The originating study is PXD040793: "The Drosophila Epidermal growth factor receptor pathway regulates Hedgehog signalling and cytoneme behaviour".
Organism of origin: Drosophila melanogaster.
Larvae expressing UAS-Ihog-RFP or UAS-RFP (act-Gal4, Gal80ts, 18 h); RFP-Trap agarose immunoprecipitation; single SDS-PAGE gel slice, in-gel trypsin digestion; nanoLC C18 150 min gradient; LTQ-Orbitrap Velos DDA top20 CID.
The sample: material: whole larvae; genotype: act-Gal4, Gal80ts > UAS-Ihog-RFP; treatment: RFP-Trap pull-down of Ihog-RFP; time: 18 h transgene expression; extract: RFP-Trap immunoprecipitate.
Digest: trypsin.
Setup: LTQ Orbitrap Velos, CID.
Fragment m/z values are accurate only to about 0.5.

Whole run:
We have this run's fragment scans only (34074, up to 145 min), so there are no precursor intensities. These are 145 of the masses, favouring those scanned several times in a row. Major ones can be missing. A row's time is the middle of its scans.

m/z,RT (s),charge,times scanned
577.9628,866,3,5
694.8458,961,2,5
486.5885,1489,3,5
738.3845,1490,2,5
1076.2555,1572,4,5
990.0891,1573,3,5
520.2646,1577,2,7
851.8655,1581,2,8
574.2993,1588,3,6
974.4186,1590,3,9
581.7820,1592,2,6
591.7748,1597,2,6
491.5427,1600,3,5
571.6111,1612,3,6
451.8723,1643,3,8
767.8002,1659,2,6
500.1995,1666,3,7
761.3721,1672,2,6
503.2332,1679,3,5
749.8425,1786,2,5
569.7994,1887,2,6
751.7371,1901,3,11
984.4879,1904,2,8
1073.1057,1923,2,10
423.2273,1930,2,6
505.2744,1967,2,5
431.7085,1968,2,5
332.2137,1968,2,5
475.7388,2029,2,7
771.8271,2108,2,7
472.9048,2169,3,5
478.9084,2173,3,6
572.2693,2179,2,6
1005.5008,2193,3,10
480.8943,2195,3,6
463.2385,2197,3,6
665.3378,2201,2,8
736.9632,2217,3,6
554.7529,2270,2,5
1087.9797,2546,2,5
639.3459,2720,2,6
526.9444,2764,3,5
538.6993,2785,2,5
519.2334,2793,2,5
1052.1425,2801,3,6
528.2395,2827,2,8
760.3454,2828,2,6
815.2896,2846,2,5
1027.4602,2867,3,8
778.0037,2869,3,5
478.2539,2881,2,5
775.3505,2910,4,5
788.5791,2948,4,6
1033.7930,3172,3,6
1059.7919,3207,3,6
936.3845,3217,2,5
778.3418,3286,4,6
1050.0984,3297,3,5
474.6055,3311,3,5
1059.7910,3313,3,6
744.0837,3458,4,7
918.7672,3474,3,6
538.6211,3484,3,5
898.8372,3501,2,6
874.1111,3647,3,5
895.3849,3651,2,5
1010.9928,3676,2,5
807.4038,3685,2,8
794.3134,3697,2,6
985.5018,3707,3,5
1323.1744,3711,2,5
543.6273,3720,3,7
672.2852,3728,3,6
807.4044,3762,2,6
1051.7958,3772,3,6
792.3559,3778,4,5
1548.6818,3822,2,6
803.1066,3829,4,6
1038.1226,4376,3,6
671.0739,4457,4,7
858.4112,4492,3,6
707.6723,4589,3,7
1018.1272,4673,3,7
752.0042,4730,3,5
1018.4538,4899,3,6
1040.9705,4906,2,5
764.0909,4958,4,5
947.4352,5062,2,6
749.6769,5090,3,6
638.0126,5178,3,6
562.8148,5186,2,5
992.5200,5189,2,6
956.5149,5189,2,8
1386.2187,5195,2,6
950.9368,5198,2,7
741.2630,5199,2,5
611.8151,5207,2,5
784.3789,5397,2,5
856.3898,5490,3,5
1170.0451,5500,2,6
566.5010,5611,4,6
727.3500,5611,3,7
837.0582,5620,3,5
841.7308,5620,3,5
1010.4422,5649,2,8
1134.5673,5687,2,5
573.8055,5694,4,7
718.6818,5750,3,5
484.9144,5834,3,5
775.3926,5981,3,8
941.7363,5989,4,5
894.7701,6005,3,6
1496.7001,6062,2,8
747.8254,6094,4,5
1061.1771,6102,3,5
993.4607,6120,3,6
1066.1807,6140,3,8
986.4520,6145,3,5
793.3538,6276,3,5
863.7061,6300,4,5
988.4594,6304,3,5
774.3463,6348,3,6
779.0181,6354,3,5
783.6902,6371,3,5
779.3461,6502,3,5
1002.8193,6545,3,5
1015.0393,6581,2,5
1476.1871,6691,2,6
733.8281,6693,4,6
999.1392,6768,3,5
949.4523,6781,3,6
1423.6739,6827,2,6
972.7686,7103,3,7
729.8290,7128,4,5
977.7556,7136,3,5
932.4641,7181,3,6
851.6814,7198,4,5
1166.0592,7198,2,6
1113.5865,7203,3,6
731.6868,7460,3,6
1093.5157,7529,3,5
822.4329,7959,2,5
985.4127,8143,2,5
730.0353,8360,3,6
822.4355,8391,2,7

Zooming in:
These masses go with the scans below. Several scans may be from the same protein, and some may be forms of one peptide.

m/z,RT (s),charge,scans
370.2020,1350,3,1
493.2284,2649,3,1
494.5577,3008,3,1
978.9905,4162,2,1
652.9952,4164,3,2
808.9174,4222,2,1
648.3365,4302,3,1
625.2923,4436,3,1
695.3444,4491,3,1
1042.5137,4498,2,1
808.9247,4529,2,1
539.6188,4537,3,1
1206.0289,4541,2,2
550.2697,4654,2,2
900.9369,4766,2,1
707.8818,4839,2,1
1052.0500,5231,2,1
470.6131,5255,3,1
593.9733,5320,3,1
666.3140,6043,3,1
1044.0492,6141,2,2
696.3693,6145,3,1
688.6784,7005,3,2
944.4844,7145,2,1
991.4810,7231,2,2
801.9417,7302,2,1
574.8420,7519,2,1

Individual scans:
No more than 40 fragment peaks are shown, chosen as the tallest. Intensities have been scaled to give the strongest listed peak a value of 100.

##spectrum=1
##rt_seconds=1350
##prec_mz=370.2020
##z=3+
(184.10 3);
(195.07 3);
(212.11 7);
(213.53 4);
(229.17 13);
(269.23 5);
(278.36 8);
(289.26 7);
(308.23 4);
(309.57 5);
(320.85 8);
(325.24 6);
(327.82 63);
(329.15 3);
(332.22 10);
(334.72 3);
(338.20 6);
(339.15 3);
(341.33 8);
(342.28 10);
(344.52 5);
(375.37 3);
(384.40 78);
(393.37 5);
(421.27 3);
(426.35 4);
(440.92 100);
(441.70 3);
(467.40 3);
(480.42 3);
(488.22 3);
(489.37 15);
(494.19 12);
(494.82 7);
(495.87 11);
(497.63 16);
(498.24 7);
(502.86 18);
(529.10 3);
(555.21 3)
Ion assignments:
m/z 289.26: y3 +GGR
m/z 426.35: y4 +H
m/z 278.36: y5++ +E
m/z 327.82: y6++ +V
m/z 384.40: y7++ +L
m/z 440.92: y8++ +L
m/z 497.63: y9++ +N
m/z 229.17: b2 +NN
m/z 342.28: b3 or b6++
Top hit: NNLLVEHGGR (very strong, 99%)

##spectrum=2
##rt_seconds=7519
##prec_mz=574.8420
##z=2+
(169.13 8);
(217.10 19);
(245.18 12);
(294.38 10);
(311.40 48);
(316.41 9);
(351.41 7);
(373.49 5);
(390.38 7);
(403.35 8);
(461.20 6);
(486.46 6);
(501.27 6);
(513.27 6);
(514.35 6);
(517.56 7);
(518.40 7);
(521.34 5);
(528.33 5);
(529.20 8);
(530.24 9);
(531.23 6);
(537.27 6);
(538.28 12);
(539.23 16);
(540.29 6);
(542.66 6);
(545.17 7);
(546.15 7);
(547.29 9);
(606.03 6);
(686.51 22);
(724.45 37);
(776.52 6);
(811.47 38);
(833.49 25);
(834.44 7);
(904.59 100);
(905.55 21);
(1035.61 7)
Ion assignments:
m/z 373.49: y3 +LLK
m/z 486.46: y4 +L
m/z 686.51: y6 +EA
m/z 833.49: y7 +F
m/z 904.59: y8 +A
m/z 1035.61: y9 +M
m/z 518.40: y9++
m/z 245.18: b2 +LM
m/z 776.52: b7
m/z 217.10: a2
m/z 834.44: y7 iso1
m/z 905.55: y8 iso1
Top hit: LMAFEALLLK (very strong, 99%)

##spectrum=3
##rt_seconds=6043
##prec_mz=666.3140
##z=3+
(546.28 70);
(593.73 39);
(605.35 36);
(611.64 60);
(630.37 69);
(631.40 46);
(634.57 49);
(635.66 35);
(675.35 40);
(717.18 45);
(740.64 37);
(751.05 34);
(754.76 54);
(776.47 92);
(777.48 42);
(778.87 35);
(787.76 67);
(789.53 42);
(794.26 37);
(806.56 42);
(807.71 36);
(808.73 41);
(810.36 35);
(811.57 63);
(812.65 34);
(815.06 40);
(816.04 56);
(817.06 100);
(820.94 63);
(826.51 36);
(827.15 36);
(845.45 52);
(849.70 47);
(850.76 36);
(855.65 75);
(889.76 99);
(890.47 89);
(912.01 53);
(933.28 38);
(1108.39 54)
Ion assignments:
m/z 546.28: y4
m/z 675.35: y5 +E
m/z 776.47: y6 +T
m/z 1108.39: b9
m/z 611.64: b10++ +L
m/z 855.65: b14++
m/z 912.01: b15++ +I
m/z 777.48: y6 iso1
Top hit: TVYEEEEVELTEEEIR (strong, 90%)

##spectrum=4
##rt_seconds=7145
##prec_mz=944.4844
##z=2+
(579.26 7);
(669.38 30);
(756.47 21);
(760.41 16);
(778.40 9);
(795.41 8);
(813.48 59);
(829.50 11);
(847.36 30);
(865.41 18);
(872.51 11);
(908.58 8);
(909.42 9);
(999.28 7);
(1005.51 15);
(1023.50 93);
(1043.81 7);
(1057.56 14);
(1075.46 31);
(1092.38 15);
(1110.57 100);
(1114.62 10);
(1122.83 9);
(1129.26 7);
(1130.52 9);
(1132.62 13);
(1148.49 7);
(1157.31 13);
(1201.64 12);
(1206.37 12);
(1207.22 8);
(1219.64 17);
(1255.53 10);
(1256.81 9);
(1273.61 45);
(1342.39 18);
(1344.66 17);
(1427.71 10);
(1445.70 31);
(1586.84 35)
Ion assignments:
m/z 669.38: y5
m/z 756.47: y6 +S
m/z 813.48: y7 +G
m/z 1023.50: y9 +PL
m/z 1110.57: y10 +S
m/z 1273.61: y11 +Y
m/z 1344.66: y12 +A
m/z 1445.70: y13 +T
m/z 778.40: b7
m/z 865.41: b8 +S
m/z 1075.46: b10 +PL
m/z 1132.62: b11 +G
m/z 1219.64: b12 +S
m/z 1586.84: b15 +PNR
m/z 795.41: y7-H2O
m/z 908.58: y8-H2O
m/z 909.42: y8-NH3
m/z 1005.51: y9-H2O
m/z 1255.53: y11-H2O
m/z 1427.71: y13-H2O
m/z 760.41: b7-H2O
m/z 847.36: b8-H2O
m/z 1057.56: b10-H2O
m/z 1114.62: b11-H2O
m/z 1201.64: b12-H2O
Top hit: DITITAYSPLGSPNRPW (very strong, 99%)

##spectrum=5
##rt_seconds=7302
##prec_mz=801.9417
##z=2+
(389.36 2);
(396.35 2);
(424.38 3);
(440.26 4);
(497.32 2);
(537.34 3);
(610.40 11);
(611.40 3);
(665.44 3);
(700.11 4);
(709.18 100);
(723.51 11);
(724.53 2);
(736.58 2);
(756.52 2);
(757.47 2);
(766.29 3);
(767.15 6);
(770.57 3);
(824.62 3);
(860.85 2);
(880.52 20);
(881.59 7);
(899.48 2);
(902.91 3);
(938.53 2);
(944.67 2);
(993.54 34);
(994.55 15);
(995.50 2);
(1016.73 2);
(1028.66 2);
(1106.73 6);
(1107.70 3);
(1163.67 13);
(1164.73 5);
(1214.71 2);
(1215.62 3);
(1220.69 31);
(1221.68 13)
Ion assignments:
m/z 389.36: y3 +LEK
m/z 665.44: y5 +YL
m/z 880.52: y7 +TN
m/z 993.54: y8 +I
m/z 1106.73: y9 +I
m/z 1163.67: y10 +G
m/z 1220.69: y11 +G
m/z 709.18: y13++ +PV
m/z 440.26: b5
m/z 497.32: b6 +G
m/z 610.40: b7 +I
m/z 723.51: b8 +I
m/z 824.62: b9 +T
m/z 938.53: b10 +N
m/z 1214.71: b12 +YL
m/z 757.47: y14-H2O++
m/z 611.40: b7 iso1
m/z 724.53: b8 iso1
m/z 881.59: y7 iso1
m/z 994.55: y8 iso1
m/z 1107.70: y9 iso1
m/z 1164.73: y10 iso1
m/z 1221.68: y11 iso1
Top hit: ADPVGGIITNYLLEK (very strong, 99%)

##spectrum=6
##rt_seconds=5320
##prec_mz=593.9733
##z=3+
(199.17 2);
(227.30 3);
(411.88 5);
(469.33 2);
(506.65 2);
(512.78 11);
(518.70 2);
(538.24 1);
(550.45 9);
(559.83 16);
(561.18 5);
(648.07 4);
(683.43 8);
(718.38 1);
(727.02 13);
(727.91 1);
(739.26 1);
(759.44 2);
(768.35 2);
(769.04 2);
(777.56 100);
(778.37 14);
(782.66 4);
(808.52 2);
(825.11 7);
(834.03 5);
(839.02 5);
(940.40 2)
Ion assignments:
m/z 411.88: y7++
m/z 648.07: y11++
m/z 683.43: y12++ +A
m/z 727.02: y13++ +S
m/z 777.56: y14++ +T
m/z 834.03: y15++ +L
m/z 227.30: b2 +LL
m/z 512.78: y14-H2O+++
m/z 825.11: y15-H2O++
m/z 550.45: y15-H2O+++
m/z 199.17: a2
Top hit: LLTSADIEDGKVEFDK (very strong, 99%)

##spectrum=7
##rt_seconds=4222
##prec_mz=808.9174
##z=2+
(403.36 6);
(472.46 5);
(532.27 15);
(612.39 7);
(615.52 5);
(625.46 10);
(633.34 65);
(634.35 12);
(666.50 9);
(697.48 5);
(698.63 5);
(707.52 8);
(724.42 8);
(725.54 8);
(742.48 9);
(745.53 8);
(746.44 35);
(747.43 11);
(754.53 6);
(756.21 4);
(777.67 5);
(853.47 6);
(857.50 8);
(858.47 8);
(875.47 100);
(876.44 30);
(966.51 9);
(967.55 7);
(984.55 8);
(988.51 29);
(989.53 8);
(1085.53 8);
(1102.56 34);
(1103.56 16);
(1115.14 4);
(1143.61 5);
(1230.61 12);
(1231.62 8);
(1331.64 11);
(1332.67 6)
Ion assignments:
m/z 403.36: y3 +NNR
m/z 532.27: y4 +E
m/z 633.34: y5 +T
m/z 746.44: y6 +I
m/z 875.47: y7 +E
m/z 988.51: y8 +I
m/z 1102.56: y9 +N
m/z 1230.61: y10 +Q
m/z 1331.64: y11 +T
m/z 666.50: y11++
m/z 742.48: b7
m/z 984.55: b9 +EI
m/z 857.50: y7-H2O
m/z 858.47: y7-NH3
m/z 612.39: b6-NH3
m/z 724.42: b7-H2O
m/z 853.47: b8-H2O
m/z 966.51: b9-H2O
m/z 634.35: y5 iso1
m/z 747.43: y6 iso1
m/z 876.44: y7 iso1
m/z 989.53: y8 iso1
m/z 1103.56: y9 iso1
m/z 1231.62: y10 iso1
m/z 1332.67: y11 iso1
Top hit: VSVTQNIEITENNR (very strong, 99%)

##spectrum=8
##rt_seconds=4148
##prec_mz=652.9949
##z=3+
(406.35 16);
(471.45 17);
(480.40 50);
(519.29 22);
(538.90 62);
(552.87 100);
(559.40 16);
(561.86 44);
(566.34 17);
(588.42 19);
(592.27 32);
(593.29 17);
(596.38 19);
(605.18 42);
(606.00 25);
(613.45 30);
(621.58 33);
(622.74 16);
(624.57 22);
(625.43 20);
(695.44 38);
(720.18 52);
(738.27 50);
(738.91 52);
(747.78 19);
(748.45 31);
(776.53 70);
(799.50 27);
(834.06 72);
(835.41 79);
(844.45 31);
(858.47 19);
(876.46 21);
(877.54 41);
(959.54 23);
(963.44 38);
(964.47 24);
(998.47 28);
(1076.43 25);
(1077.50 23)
Ion assignments:
m/z 406.35: y4
m/z 519.29: y5 +L
m/z 748.45: y7 +TQ
m/z 835.41: y8 +S
m/z 998.47: y9 +Y
m/z 566.34: b6
m/z 695.44: b7 +E
m/z 858.47: b8 +Y
m/z 959.54: b9 +T
m/z 480.40: b9++
m/z 561.86: b10++ +Y
m/z 605.18: b11++ +S
m/z 720.18: b13++ +TQ
m/z 776.53: b14++ +L
m/z 834.06: b15++ +D
m/z 877.54: b16++ +S
m/z 471.45: b9-H2O++
m/z 596.38: b11-H2O++
Top hit: RVPGGVEYTYSTQLDSGK (very strong, 99%)

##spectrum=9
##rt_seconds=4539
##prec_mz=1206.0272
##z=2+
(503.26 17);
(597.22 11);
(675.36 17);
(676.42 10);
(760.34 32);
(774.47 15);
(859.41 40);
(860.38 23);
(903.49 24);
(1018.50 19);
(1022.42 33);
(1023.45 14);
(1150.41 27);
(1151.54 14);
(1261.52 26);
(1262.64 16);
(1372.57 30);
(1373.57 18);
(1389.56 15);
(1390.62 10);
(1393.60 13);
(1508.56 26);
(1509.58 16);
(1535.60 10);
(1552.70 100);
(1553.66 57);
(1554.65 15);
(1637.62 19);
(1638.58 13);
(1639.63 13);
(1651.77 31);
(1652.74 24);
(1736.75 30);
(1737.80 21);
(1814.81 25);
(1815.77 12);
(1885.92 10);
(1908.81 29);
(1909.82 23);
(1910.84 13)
Ion assignments:
m/z 503.26: y5
m/z 675.36: y7 +GD
m/z 774.47: y8 +V
m/z 903.49: y9 +E
m/z 1018.50: y10 +D
m/z 1261.52: y12 +NE
m/z 1389.56: y13 +Q
m/z 1552.70: y14 +Y
m/z 1651.77: y15 +V
m/z 1814.81: y16 +Y
m/z 1885.92: y17 +A
m/z 597.22: b5
m/z 760.34: b6 +Y
m/z 859.41: b7 +V
m/z 1022.42: b8 +Y
m/z 1150.41: b9 +Q
m/z 1393.60: b11 +NE
m/z 1508.56: b12 +D
m/z 1637.62: b13 +E
m/z 1736.75: b14 +V
m/z 1908.81: b16 +GD
m/z 1372.57: y13-NH3
m/z 1535.60: y14-NH3
m/z 860.38: b7 iso1
m/z 1023.45: b8 iso1
m/z 1151.54: b9 iso1
m/z 1262.64: y12 iso1
m/z 1373.57: y13-NH3 iso1
m/z 1390.62: y13 iso1
m/z 1509.58: b12 iso1
m/z 1553.66: y14 iso1
m/z 1638.58: b13 iso1
m/z 1652.74: y15 iso1
m/z 1737.80: b14 iso1
m/z 1815.77: y16 iso1
m/z 1909.82: b16 iso1
Top hit: HIDC[Carbamidomethyl]AYVYQNEDEVGDGVEAK (very strong, 99%)

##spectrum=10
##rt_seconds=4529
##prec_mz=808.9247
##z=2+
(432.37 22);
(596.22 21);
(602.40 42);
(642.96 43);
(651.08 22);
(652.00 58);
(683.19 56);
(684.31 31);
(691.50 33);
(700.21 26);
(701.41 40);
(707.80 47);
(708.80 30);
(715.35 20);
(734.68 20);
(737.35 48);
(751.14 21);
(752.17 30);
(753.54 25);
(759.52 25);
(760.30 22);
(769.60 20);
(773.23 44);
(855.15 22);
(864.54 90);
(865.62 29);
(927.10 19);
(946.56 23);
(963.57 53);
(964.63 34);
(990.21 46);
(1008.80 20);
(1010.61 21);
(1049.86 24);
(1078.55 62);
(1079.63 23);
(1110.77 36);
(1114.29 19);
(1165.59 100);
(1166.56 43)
Ion assignments:
m/z 432.37: y4
m/z 602.40: y6 +AV
m/z 701.41: y7 +V
m/z 864.54: y8 +Y
m/z 963.57: y9 +V
m/z 1078.55: y10 +D
m/z 1165.59: y11 +S
m/z 652.00: y12++ +H
m/z 946.56: y9-NH3
m/z 865.62: y8 iso1
m/z 964.63: y9 iso1
m/z 1079.63: y10 iso1
m/z 1166.56: y11 iso1
Top hit: LSNHSDVYVAVISGR (very strong, 99%)

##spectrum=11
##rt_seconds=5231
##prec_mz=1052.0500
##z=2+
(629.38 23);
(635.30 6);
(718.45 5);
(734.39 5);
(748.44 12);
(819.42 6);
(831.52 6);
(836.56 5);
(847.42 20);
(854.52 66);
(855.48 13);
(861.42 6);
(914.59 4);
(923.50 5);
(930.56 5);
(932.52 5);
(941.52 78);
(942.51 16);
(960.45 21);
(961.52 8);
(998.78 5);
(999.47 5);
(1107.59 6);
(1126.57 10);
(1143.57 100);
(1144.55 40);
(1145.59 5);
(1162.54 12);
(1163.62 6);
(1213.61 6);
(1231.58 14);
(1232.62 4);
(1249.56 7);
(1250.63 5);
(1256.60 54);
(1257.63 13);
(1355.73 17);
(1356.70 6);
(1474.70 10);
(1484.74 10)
Ion assignments:
m/z 629.38: y6
m/z 854.52: y8 +PQ
m/z 941.52: y9 +S
m/z 1143.57: y11 +TT
m/z 1256.60: y12 +I
m/z 1355.73: y13 +V
m/z 1484.74: y14 +E
m/z 748.44: b7
m/z 847.42: b8 +V
m/z 960.45: b9 +I
m/z 1162.54: b11 +TT
m/z 1249.56: b12 +S
m/z 1474.70: b14 +PQ
m/z 836.56: y8-H2O
m/z 923.50: y9-H2O
m/z 1126.57: y11-NH3
m/z 1231.58: b12-H2O
m/z 819.42: a8
m/z 932.52: a9
m/z 855.48: y8 iso1
m/z 961.52: b9 iso1
m/z 1144.55: y11 iso1
m/z 1163.62: b11 iso1
m/z 1232.62: b12-H2O iso1
m/z 1250.63: b12 iso1
m/z 1257.63: y12 iso1
m/z 1356.70: y13 iso1
Top hit: VIEGGYEVITTSPQPNGTIK (strong, 90%)

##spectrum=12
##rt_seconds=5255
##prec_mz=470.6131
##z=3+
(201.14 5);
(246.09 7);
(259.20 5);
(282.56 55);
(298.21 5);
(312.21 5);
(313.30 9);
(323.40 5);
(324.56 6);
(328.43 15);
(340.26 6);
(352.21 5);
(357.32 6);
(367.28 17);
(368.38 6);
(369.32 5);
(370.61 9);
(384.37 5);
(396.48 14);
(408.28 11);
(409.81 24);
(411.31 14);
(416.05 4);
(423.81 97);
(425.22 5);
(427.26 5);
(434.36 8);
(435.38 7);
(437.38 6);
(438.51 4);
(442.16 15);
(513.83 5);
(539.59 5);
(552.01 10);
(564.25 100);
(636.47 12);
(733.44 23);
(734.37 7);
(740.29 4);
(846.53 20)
Ion assignments:
m/z 564.25: y4
m/z 733.44: b7
m/z 367.28: b7++
m/z 846.53: b8 +I
m/z 423.81: b8++
m/z 282.56: b5++ or y4++
Top hit: VRPLPIGIPYER (strong, 85%)

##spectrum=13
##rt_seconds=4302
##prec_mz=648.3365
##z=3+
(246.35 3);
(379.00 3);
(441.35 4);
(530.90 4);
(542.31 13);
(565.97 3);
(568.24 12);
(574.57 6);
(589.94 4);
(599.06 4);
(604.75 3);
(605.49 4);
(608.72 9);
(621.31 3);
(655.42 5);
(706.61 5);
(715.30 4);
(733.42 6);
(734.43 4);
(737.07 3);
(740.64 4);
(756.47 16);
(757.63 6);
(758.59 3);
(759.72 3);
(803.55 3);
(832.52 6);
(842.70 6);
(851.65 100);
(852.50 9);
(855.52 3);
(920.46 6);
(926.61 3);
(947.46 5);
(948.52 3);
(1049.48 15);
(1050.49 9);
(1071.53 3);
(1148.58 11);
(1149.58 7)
Ion assignments:
m/z 441.35: y3 +HER
m/z 542.31: y4 +T
m/z 655.42: y5 +I
m/z 756.47: y6 +T
m/z 855.52: y7 +V
m/z 851.65: y14++
m/z 568.24: y14+++
m/z 1071.53: b9-NH3
m/z 757.63: y6 iso1
Top hit: QLPSKFEEEVTITHER (very strong, 99%)

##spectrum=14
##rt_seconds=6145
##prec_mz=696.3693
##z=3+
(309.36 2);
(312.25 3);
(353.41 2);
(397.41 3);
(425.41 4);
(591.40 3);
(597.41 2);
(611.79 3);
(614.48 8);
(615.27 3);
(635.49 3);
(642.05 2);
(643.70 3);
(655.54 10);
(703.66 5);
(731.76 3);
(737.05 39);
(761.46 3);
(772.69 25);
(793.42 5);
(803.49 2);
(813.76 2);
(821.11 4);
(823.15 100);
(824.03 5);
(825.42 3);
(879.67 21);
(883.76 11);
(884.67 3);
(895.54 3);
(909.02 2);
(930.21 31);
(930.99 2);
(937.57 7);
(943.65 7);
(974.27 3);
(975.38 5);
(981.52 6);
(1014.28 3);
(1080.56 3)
Ion assignments:
m/z 611.79: y11++
m/z 655.54: y12++ +S
m/z 737.05: y13++ +Y
m/z 772.69: y14++ +A
m/z 823.15: y15++ +T
m/z 879.67: y16++ +I
m/z 930.21: y17++ +T
m/z 937.57: y8-H2O
m/z 312.25: b3-H2O
m/z 597.41: b6-H2O
Top hit: DITITAYSPLGSPNRPWAK (strong, 90%)

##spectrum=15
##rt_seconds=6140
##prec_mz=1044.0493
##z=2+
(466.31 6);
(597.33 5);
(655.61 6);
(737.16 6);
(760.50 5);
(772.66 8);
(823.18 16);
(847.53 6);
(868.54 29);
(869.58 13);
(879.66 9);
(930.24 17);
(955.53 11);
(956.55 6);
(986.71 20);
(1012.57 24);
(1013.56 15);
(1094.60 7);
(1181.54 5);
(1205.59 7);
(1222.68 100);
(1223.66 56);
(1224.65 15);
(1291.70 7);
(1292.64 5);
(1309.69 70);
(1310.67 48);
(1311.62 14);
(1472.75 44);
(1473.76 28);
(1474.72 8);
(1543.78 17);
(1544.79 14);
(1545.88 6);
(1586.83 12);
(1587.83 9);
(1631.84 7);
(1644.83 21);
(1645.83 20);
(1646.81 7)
Same neutral mass as scan 14, in a different charge state and at about the same time. The peaks in common include scan 14's y12++, y13++, y14++, y15++, y16++ and y17++.
Ion assignments:
m/z 868.54: y7
m/z 955.53: y8 +S
m/z 1012.57: y9 +G
m/z 1222.68: y11 +PL
m/z 1309.69: y12 +S
m/z 655.61: y12++
m/z 1472.75: y13 +Y
m/z 737.16: y13++
m/z 1543.78: y14 +A
m/z 772.66: y14++
m/z 1644.83: y15 +T
m/z 823.18: y15++
m/z 879.66: y16++ +I
m/z 930.24: y17++ +T
m/z 986.71: y18++ +I
m/z 1586.83: b15
m/z 1205.59: y11-NH3
m/z 1291.70: y12-H2O
m/z 597.33: b6-H2O
m/z 760.50: b7-H2O
m/z 847.53: b8-H2O
m/z 869.58: y7 iso1
m/z 956.55: y8 iso1
m/z 1013.56: y9 iso1
m/z 1223.66: y11 iso1
m/z 1310.67: y12 iso1
m/z 1473.76: y13 iso1
m/z 1544.79: y14 iso1
m/z 1587.83: b15 iso1
m/z 1645.83: y15 iso1
Top hit: DITITAYSPLGSPNRPWAK (very strong, 99%)

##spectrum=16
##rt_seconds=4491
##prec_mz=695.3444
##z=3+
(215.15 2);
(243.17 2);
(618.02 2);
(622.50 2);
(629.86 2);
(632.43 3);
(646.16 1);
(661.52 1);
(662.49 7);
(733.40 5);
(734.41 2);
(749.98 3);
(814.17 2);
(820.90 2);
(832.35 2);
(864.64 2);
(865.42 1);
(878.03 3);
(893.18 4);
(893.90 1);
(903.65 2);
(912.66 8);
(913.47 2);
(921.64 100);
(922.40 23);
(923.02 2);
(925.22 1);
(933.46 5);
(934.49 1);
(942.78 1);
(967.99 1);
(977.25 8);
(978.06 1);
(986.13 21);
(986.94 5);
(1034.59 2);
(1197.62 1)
Ion assignments:
m/z 632.43: y6
m/z 733.40: y7 +T
m/z 933.46: y9 +TV
m/z 1034.59: y10 +T
m/z 1197.62: y11 +Y
m/z 814.17: y14++ +EYH
m/z 864.64: y15++ +T
m/z 893.18: y16++ +G
m/z 921.64: y17++ +G
m/z 986.13: y18++ +E
m/z 243.17: b2 +IE
m/z 912.66: y17-H2O++
m/z 734.41: y7 iso1
m/z 934.49: y9 iso1
Top hit: IEGGTEYHYTTVTSEGIVK (very strong, 99%)

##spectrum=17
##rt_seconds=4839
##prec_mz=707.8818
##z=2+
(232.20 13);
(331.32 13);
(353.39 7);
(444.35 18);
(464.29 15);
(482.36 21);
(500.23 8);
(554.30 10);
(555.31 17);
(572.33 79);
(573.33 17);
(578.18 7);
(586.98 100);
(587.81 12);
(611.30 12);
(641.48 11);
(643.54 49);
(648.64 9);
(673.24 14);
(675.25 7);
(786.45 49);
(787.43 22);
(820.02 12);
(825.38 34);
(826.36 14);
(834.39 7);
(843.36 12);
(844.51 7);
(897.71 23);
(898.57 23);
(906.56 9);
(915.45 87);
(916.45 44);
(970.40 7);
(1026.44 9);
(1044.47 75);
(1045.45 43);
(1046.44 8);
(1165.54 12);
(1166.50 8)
Ion assignments:
m/z 232.20: y2 +GR
m/z 331.32: y3 +V
m/z 444.35: y4 +L
m/z 572.33: y5 +Q
m/z 786.45: y7 +VD
m/z 915.45: y8 +E
m/z 1044.47: y9 +E
m/z 586.98: y10++ +K
m/z 643.54: y11++ +L
m/z 500.23: b4
m/z 843.36: b7 +EVD
m/z 554.30: y5-H2O
m/z 555.31: y5-NH3
m/z 1026.44: y9-H2O
m/z 353.39: b3-H2O
m/z 482.36: b4-H2O
m/z 611.30: b5-H2O
m/z 825.38: b7-H2O
m/z 1165.54: b10-H2O
m/z 573.33: y5 iso1
m/z 787.43: y7 iso1
m/z 844.51: b7 iso1
m/z 916.45: y8 iso1
m/z 1045.45: y9 iso1
m/z 1166.50: b10-H2O iso1
Top hit: ELKEEVDQLVGR (very strong, 99%)

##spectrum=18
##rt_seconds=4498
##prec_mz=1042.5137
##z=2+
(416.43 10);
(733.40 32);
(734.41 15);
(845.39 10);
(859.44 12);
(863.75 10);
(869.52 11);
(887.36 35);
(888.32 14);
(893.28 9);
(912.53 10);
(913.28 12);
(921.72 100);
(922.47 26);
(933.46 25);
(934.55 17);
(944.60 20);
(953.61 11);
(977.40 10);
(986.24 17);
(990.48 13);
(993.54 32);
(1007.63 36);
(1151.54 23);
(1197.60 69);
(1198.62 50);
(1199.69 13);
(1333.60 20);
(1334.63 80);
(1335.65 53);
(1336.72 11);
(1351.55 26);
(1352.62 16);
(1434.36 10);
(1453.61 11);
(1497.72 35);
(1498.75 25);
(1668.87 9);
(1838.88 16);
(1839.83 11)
Same neutral mass as scan 16, in a different charge state and at about the same time. Recurring here: scan 16's y7, y9, y11, y17++ and y18++.
Ion assignments:
m/z 416.43: y4
m/z 733.40: y7 +TSE
m/z 933.46: y9 +TV
m/z 1197.60: y11 +YT
m/z 1334.63: y12 +H
m/z 1497.72: y13 +Y
m/z 921.72: y17++
m/z 986.24: y18++ +E
m/z 887.36: b8
m/z 1151.54: b10 +YT
m/z 1351.55: b12 +TV
m/z 1838.88: b17
m/z 912.53: y17-H2O++
m/z 1333.60: b12-H2O
m/z 859.44: a8
m/z 734.41: y7 iso1
m/z 888.32: b8 iso1
m/z 934.55: y9 iso1
m/z 1198.62: y11 iso1
m/z 1335.65: y12 iso1
m/z 1352.62: b12 iso1
m/z 1498.75: y13 iso1
m/z 1839.83: b17 iso1
Top hit: IEGGTEYHYTTVTSEGIVK (very strong, 99%)

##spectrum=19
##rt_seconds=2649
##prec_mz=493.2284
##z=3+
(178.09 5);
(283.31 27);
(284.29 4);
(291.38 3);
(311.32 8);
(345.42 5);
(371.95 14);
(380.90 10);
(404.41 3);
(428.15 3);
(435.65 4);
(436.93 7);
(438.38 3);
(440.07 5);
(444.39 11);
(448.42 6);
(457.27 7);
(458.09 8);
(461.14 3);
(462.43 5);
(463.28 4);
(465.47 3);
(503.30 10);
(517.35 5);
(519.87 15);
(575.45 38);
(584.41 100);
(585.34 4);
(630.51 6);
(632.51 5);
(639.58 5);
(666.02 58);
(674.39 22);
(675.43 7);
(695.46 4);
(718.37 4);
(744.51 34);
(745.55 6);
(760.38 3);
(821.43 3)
Ion assignments:
m/z 503.30: y4
m/z 760.38: y6 +EK
m/z 380.90: y6++
m/z 519.87: y8++ +YD
m/z 584.41: y9++ +E
m/z 666.02: y10++ +Y
m/z 444.39: y10+++
m/z 311.32: b2 +FY
m/z 440.07: b3 +E
m/z 718.37: b5 +YD
m/z 371.95: y6-H2O++
m/z 575.45: y9-H2O++
m/z 283.31: a2
Top hit: FYEYDEKPVC[Carbamidomethyl]K (very strong, 99%)

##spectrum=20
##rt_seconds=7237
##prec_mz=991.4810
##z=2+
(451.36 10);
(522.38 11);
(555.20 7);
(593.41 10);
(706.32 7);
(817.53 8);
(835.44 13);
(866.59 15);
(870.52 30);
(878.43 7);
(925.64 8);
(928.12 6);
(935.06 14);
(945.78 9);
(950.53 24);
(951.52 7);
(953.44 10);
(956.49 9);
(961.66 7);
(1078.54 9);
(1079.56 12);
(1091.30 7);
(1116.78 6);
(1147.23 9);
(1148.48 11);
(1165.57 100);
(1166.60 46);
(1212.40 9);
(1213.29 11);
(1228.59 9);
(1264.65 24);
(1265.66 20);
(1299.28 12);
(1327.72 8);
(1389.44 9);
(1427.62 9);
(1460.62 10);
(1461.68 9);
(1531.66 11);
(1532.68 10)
Ion assignments:
m/z 451.36: y3 +LYR
m/z 522.38: y4 +A
m/z 593.41: y5 +A
m/z 706.32: y6 +L
m/z 835.44: y7 +E
m/z 950.53: y8 +D
m/z 1078.54: y9 +Q
m/z 1165.57: y10 +S
m/z 1264.65: y11 +V
m/z 1427.62: y12 +Y
m/z 555.20: b4
m/z 1460.62: b12
m/z 1531.66: b13 +A
m/z 1148.48: y10-NH3
m/z 817.53: y7-H2O or b6
m/z 951.52: y8 iso1
m/z 1166.60: y10 iso1
m/z 1265.66: y11 iso1
m/z 1461.68: b12 iso1
m/z 1532.68: b13 iso1
Top hit: YIYDYVSQDELAALYR (very strong, 99%)

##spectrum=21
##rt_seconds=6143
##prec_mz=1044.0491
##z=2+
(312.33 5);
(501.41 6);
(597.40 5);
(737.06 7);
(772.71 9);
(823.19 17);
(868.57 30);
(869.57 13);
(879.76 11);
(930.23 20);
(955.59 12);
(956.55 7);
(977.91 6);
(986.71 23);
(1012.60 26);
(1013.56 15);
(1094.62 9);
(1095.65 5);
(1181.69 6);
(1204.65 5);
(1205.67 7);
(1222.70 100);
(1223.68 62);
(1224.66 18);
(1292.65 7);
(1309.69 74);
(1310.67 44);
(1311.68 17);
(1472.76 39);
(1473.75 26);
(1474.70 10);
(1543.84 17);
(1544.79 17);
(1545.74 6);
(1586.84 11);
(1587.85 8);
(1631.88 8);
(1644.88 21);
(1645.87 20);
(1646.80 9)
The same precursor as scan 15 and at about the same time. Recurring here: scan 15's y13++, y14, y14++, y15, y15++, y16++, y17++ and y18++.
Ion assignments:
m/z 501.41: y4
m/z 868.57: y7 +PNR
m/z 955.59: y8 +S
m/z 1012.60: y9 +G
m/z 1222.70: y11 +PL
m/z 1309.69: y12 +S
m/z 1472.76: y13 +Y
m/z 737.06: y13++
m/z 1543.84: y14 +A
m/z 772.71: y14++
m/z 1644.88: y15 +T
m/z 823.19: y15++
m/z 879.76: y16++ +I
m/z 930.23: y17++ +T
m/z 986.71: y18++ +I
m/z 1586.84: b15
m/z 1204.65: y11-H2O
m/z 1205.67: y11-NH3
m/z 1292.65: y12-NH3
m/z 312.33: b3-H2O
m/z 597.40: b6-H2O
m/z 869.57: y7 iso1
m/z 956.55: y8 iso1
m/z 1013.56: y9 iso1
m/z 1223.68: y11 iso1
m/z 1310.67: y12 iso1
m/z 1473.75: y13 iso1
m/z 1544.79: y14 iso1
m/z 1587.85: b15 iso1
m/z 1645.87: y15 iso1
Top hit: DITITAYSPLGSPNRPWAK (very strong, 99%)

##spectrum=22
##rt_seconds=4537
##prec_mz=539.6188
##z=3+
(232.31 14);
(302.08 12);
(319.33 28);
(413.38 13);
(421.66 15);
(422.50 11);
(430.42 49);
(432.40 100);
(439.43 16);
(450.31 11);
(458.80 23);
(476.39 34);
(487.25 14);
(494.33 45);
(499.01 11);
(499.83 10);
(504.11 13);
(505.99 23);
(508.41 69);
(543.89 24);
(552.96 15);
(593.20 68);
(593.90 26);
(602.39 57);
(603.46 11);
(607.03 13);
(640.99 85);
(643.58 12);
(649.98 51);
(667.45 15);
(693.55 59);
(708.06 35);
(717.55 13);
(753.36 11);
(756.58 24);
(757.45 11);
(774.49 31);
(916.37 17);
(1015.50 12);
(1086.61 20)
Ion assignments:
m/z 232.31: y2 +GR
m/z 319.33: y3 +S
m/z 432.40: y4 +I
m/z 602.39: y6 +AV
m/z 753.36: b7
m/z 916.37: b8 +Y
m/z 458.80: b8++
m/z 1015.50: b9 +V
m/z 508.41: b9++
m/z 1086.61: b10 +A
m/z 543.89: b10++
m/z 593.20: b11++ +V
m/z 649.98: b12++ +I
m/z 693.55: b13++ +S
m/z 640.99: b12-H2O++
m/z 302.08: y6++ or y3-NH3
m/z 603.46: y6 iso1
Top hit: LSNHSDVYVAVISGR (very strong, 99%)

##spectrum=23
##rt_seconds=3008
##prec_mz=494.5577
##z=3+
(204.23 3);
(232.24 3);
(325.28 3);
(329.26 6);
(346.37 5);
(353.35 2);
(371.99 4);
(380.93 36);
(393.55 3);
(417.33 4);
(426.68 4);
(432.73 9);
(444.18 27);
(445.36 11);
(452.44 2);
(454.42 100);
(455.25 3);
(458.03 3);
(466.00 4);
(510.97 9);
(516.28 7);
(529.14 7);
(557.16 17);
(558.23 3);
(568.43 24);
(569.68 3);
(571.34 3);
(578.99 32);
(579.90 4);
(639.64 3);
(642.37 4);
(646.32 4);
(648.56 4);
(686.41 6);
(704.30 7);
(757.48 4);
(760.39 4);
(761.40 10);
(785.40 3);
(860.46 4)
Ion assignments:
m/z 204.23: y2 +GK
m/z 760.39: y7
m/z 380.93: y7++
m/z 454.42: y8++ +F
m/z 510.97: y9++ +L
m/z 568.43: y10++ +D
m/z 648.56: y11++ +C[Carbamidomethyl]
m/z 432.73: y11+++
m/z 444.18: b4-H2O
m/z 557.16: b5-H2O
m/z 704.30: b6-H2O
m/z 445.36: b4-H2O iso1
m/z 558.23: b5-H2O iso1
Top hit: EGC[Carbamidomethyl]DLFPTDKDGK (strong, 95%)

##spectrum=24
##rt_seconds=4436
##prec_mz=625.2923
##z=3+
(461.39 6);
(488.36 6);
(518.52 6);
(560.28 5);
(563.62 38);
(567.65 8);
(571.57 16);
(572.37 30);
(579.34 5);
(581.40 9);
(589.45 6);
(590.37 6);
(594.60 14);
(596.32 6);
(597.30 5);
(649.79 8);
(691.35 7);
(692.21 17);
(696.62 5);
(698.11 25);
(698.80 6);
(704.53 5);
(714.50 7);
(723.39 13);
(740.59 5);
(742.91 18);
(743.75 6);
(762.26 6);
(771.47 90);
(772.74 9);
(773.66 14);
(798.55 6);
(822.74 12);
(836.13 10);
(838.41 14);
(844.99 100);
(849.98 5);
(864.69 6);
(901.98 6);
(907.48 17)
Ion assignments:
m/z 461.39: y4
m/z 560.28: y5 +V
m/z 723.39: y6 +Y
m/z 838.41: y7 +D
m/z 488.36: y8++ +H
m/z 581.40: y9++ +W
m/z 714.50: y11++ +EH
m/z 742.91: y12++ +G
m/z 771.47: y13++ +G
m/z 844.99: y14++ +F
m/z 563.62: y14+++
m/z 901.98: y15++ +N
m/z 572.37: y9-H2O++
m/z 836.13: y14-H2O++
Top hit: ANFGGEHWHDYVTVNK (very strong, 99%)

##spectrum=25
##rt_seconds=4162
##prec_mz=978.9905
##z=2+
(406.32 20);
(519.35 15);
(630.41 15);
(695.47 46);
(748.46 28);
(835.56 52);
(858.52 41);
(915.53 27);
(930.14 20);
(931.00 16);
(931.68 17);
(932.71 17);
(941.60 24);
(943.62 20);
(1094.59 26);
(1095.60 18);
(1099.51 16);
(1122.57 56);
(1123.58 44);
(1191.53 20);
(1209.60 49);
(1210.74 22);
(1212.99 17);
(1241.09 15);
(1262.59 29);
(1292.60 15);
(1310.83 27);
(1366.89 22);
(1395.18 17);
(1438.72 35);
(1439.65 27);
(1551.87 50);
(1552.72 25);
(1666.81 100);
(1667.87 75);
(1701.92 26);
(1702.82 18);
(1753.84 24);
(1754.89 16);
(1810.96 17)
The same neutral mass as scan 8, in a different charge state and at about the same time. Shared peaks include scan 8's b7, b8, y4, y5, y7 and y8.
Ion assignments:
m/z 406.32: y4
m/z 519.35: y5 +L
m/z 748.46: y7 +TQ
m/z 835.56: y8 +S
m/z 1099.51: y10 +TY
m/z 1262.59: y11 +Y
m/z 1701.92: y16
m/z 695.47: b7
m/z 858.52: b8 +Y
m/z 1122.57: b10 +TY
m/z 1209.60: b11 +S
m/z 1310.83: b12 +T
m/z 1438.72: b13 +Q
m/z 1551.87: b14 +L
m/z 1666.81: b15 +D
m/z 1753.84: b16 +S
m/z 1810.96: b17 +G
m/z 630.41: y6-NH3
m/z 941.60: b9-H2O
m/z 1191.53: b11-H2O
m/z 1292.60: b12-H2O
m/z 1094.59: a10
m/z 1123.58: b10 iso1
m/z 1210.74: b11 iso1
m/z 1439.65: b13 iso1
m/z 1552.72: b14 iso1
m/z 1667.87: b15 iso1
m/z 1702.82: y16 iso1
m/z 1754.89: b16 iso1
Top hit: RVPGGVEYTYSTQLDSGK (very strong, 99%)

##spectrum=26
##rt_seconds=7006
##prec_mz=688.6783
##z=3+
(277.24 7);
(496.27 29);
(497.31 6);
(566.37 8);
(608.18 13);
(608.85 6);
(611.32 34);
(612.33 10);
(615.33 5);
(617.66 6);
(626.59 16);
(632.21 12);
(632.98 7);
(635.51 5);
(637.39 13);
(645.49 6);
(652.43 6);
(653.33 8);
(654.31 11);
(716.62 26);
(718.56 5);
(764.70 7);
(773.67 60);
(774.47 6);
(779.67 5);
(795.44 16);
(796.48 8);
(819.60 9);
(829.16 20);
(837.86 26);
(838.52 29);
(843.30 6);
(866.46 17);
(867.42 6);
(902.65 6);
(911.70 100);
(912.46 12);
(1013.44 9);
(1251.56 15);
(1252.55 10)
Ion assignments:
m/z 496.27: y4
m/z 611.32: y5 +D
m/z 795.44: y7 +IA
m/z 866.46: y8 +A
m/z 1013.44: y9 +F
m/z 632.21: y11++ +HL
m/z 716.62: y13++ +AP
m/z 773.67: y14++ +N
m/z 837.86: y15++ +E
m/z 911.70: y16++ +F
m/z 608.18: y16+++
m/z 635.51: b11++
m/z 902.65: y16-H2O++
m/z 615.33: b5-H2O
m/z 1251.56: b11-H2O
m/z 626.59: b11-H2O++
m/z 718.56: b13-H2O++
m/z 819.60: b15-H2O++
m/z 497.31: y4 iso1
m/z 612.33: y5 iso1
m/z 796.48: y7 iso1
m/z 867.42: y8 iso1
m/z 1252.55: b11-H2O iso1
Top hit: ELFENAPHLFAIADSAYR (very strong, 99%)

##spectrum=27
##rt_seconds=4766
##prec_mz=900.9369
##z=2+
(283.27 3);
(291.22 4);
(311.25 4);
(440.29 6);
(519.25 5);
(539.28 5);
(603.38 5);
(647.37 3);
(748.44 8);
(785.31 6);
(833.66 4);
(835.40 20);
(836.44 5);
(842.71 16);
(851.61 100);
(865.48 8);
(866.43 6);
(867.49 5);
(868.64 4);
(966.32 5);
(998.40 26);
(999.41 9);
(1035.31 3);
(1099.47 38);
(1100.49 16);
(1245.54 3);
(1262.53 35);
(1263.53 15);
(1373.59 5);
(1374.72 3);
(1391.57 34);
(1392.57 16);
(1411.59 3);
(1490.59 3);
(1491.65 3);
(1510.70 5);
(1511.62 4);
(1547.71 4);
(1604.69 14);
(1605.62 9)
Relative to scan 8, this peptide measures about 156.10 Da lighter. Recurring here: that scan's y5, y7, y8 and y9. Moved by the same mass: scan 8's b7 to 539.28 (b6 here).
Ion assignments:
m/z 291.22: y3 +SGK
m/z 519.25: y5 +LD
m/z 647.37: y6 +Q
m/z 748.44: y7 +T
m/z 835.40: y8 +S
m/z 998.40: y9 +Y
m/z 1099.47: y10 +T
m/z 1262.53: y11 +Y
m/z 1391.57: y12 +E
m/z 1490.59: y13 +V
m/z 1547.71: y14 +G
m/z 1604.69: y15 +G
m/z 851.61: y16++ +P
m/z 311.25: b4
m/z 539.28: b6 +VE
m/z 966.32: b9 +YTY
m/z 1510.70: b14
m/z 1245.54: y11-NH3
m/z 1373.59: y12-H2O
m/z 785.31: b8-H2O
m/z 1035.31: b10-H2O
m/z 283.27: a4
m/z 836.44: y8 iso1
m/z 999.41: y9 iso1
m/z 1100.49: y10 iso1
m/z 1263.53: y11 iso1
m/z 1374.72: y12-H2O iso1
m/z 1392.57: y12 iso1
m/z 1491.65: y13 iso1
m/z 1511.62: b14 iso1
m/z 1605.62: y15 iso1
Top hit: VPGGVEYTYSTQLDSGK (very strong, 99%)

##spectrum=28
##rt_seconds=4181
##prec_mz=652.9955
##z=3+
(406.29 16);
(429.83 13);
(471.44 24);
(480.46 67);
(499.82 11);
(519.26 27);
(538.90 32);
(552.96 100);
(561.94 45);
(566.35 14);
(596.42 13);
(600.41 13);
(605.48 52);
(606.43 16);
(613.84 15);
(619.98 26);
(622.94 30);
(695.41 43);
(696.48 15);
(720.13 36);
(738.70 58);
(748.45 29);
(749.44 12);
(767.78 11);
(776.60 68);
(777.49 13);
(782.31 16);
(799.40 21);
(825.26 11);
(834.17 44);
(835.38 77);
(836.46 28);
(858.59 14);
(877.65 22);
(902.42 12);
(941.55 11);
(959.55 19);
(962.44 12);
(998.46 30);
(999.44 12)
The same neutral mass as scan 25, at another charge and at about the same time. Shared peaks include that scan's b7, b8, y4, y5, y7 and y8.
Ion assignments:
m/z 406.29: y4
m/z 519.26: y5 +L
m/z 748.45: y7 +TQ
m/z 835.38: y8 +S
m/z 998.46: y9 +Y
m/z 499.82: y9++
m/z 566.35: b6
m/z 695.41: b7 +E
m/z 858.59: b8 +Y
m/z 429.83: b8++
m/z 959.55: b9 +T
m/z 480.46: b9++
m/z 561.94: b10++ +Y
m/z 605.48: b11++ +S
m/z 720.13: b13++ +TQ
m/z 776.60: b14++ +L
m/z 834.17: b15++ +D
m/z 877.65: b16++ +S
m/z 941.55: b9-H2O
m/z 471.44: b9-H2O++
m/z 552.96: b10-H2O++
m/z 596.42: b11-H2O++
m/z 749.44: y7 iso1
m/z 836.46: y8 iso1
m/z 999.44: y9 iso1
Top hit: RVPGGVEYTYSTQLDSGK (very strong, 99%)

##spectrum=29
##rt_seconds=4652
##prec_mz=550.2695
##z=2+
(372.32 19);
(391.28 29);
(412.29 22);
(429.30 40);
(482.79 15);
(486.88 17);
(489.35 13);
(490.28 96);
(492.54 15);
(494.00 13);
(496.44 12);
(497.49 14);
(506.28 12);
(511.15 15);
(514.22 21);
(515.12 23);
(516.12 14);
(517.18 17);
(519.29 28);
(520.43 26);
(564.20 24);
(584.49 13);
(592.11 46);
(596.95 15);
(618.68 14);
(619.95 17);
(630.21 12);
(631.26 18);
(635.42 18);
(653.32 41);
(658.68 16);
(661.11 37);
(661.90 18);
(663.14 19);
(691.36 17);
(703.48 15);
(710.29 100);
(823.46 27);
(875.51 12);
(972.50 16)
Ion assignments:
m/z 391.28: y3 +DEK
m/z 490.28: y4 +V
m/z 653.32: y5 +Y
m/z 710.29: y6 +G
m/z 823.46: y7 +L
m/z 412.29: y7++
m/z 429.30: b4-H2O
m/z 691.36: b6-H2O
Top hit: EFLGYVDEK (strong, 95%)

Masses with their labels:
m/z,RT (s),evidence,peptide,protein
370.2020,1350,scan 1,NNLLVEHGGR,Tps1
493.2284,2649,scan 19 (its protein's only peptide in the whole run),FYEYDEKPVC[Carbamidomethyl]K,stck (rests on one peptide)
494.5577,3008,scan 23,EGC[Carbamidomethyl]DLFPTDKDGK,Ar1
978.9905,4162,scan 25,RVPGGVEYTYSTQLDSGK,"Uncharacterized protein, isoform B (A0A0B4LH29)"
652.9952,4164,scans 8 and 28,RVPGGVEYTYSTQLDSGK,"Uncharacterized protein, isoform B (A0A0B4LH29)"
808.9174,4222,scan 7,VSVTQNIEITENNR,"Uncharacterized protein, isoform B (A0A0B4LH29)"
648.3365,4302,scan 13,QLPSKFEEEVTITHER,"Uncharacterized protein, isoform B (A0A0B4LH29)"
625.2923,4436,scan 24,ANFGGEHWHDYVTVNK,Tps1
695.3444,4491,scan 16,IEGGTEYHYTTVTSEGIVK,"Uncharacterized protein, isoform B (A0A0B4LH29)"
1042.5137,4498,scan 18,IEGGTEYHYTTVTSEGIVK,"Uncharacterized protein, isoform B (A0A0B4LH29)"
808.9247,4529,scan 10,LSNHSDVYVAVISGR,Tps1
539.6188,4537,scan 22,LSNHSDVYVAVISGR,Tps1
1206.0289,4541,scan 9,HIDC[Carbamidomethyl]AYVYQNEDEVGDGVEAK,Ar1
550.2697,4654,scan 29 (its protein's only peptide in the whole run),EFLGYVDEK,Fatp1 (rests on one peptide)
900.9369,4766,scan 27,VPGGVEYTYSTQLDSGK,"Uncharacterized protein, isoform B (A0A0B4LH29)"
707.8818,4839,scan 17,ELKEEVDQLVGR,Tps1
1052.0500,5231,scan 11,VIEGGYEVITTSPQPNGTIK,"Uncharacterized protein, isoform B (A0A0B4LH29)"
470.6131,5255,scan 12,VRPLPIGIPYER,Tps1
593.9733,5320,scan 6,LLTSADIEDGKVEFDK,"Uncharacterized protein, isoform B (A0A0B4LH29)"
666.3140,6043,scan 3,TVYEEEEVELTEEEIR,"Uncharacterized protein, isoform B (A0A0B4LH29)"
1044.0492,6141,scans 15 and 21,DITITAYSPLGSPNRPWAK,Ar1
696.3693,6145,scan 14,DITITAYSPLGSPNRPWAK,Ar1
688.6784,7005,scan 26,ELFENAPHLFAIADSAYR,Myo31DF
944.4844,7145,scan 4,DITITAYSPLGSPNRPW,Ar1
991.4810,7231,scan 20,YIYDYVSQDELAALYR,Tps1
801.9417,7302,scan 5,ADPVGGIITNYLLEK,Myo31DF
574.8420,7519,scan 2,LMAFEALLLK,Tps1

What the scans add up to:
- Scans 1, 2, 10, 12, 17, 20, 22 and 24: 7 peptides of BcDNA.GH08860 (Tps1, Q9Y119). These scans cover residues 131-146, 259-268, 272-283, 319-328, 354-365, 380-395 and 564-578 of its 809 residues.
- Scans 3, 6, 7, 8, 11, 13, 16, 18, 25, 27 and 28: 8 peptides of Uncharacterized protein, isoform B (CG9480, A0A0B4LH29). These scans cover residues 8-23, 33-52, 191-204, 259-276, 283-298, 345-363 and 412-427 of its 440 residues.
- Scans 4, 9, 14, 15, 21 and 23: 4 peptides of Aldo-keto reductase 1B (Ar1, M9PF61). These scans cover residues 77-97, 153-165 and 237-255 of its 350 residues.
- Scans 5 and 26: 2 peptides of Unconventional myosin ID (Myo31DF, Q23978). These scans cover residues 68-85 and 172-186 of its 1011 residues.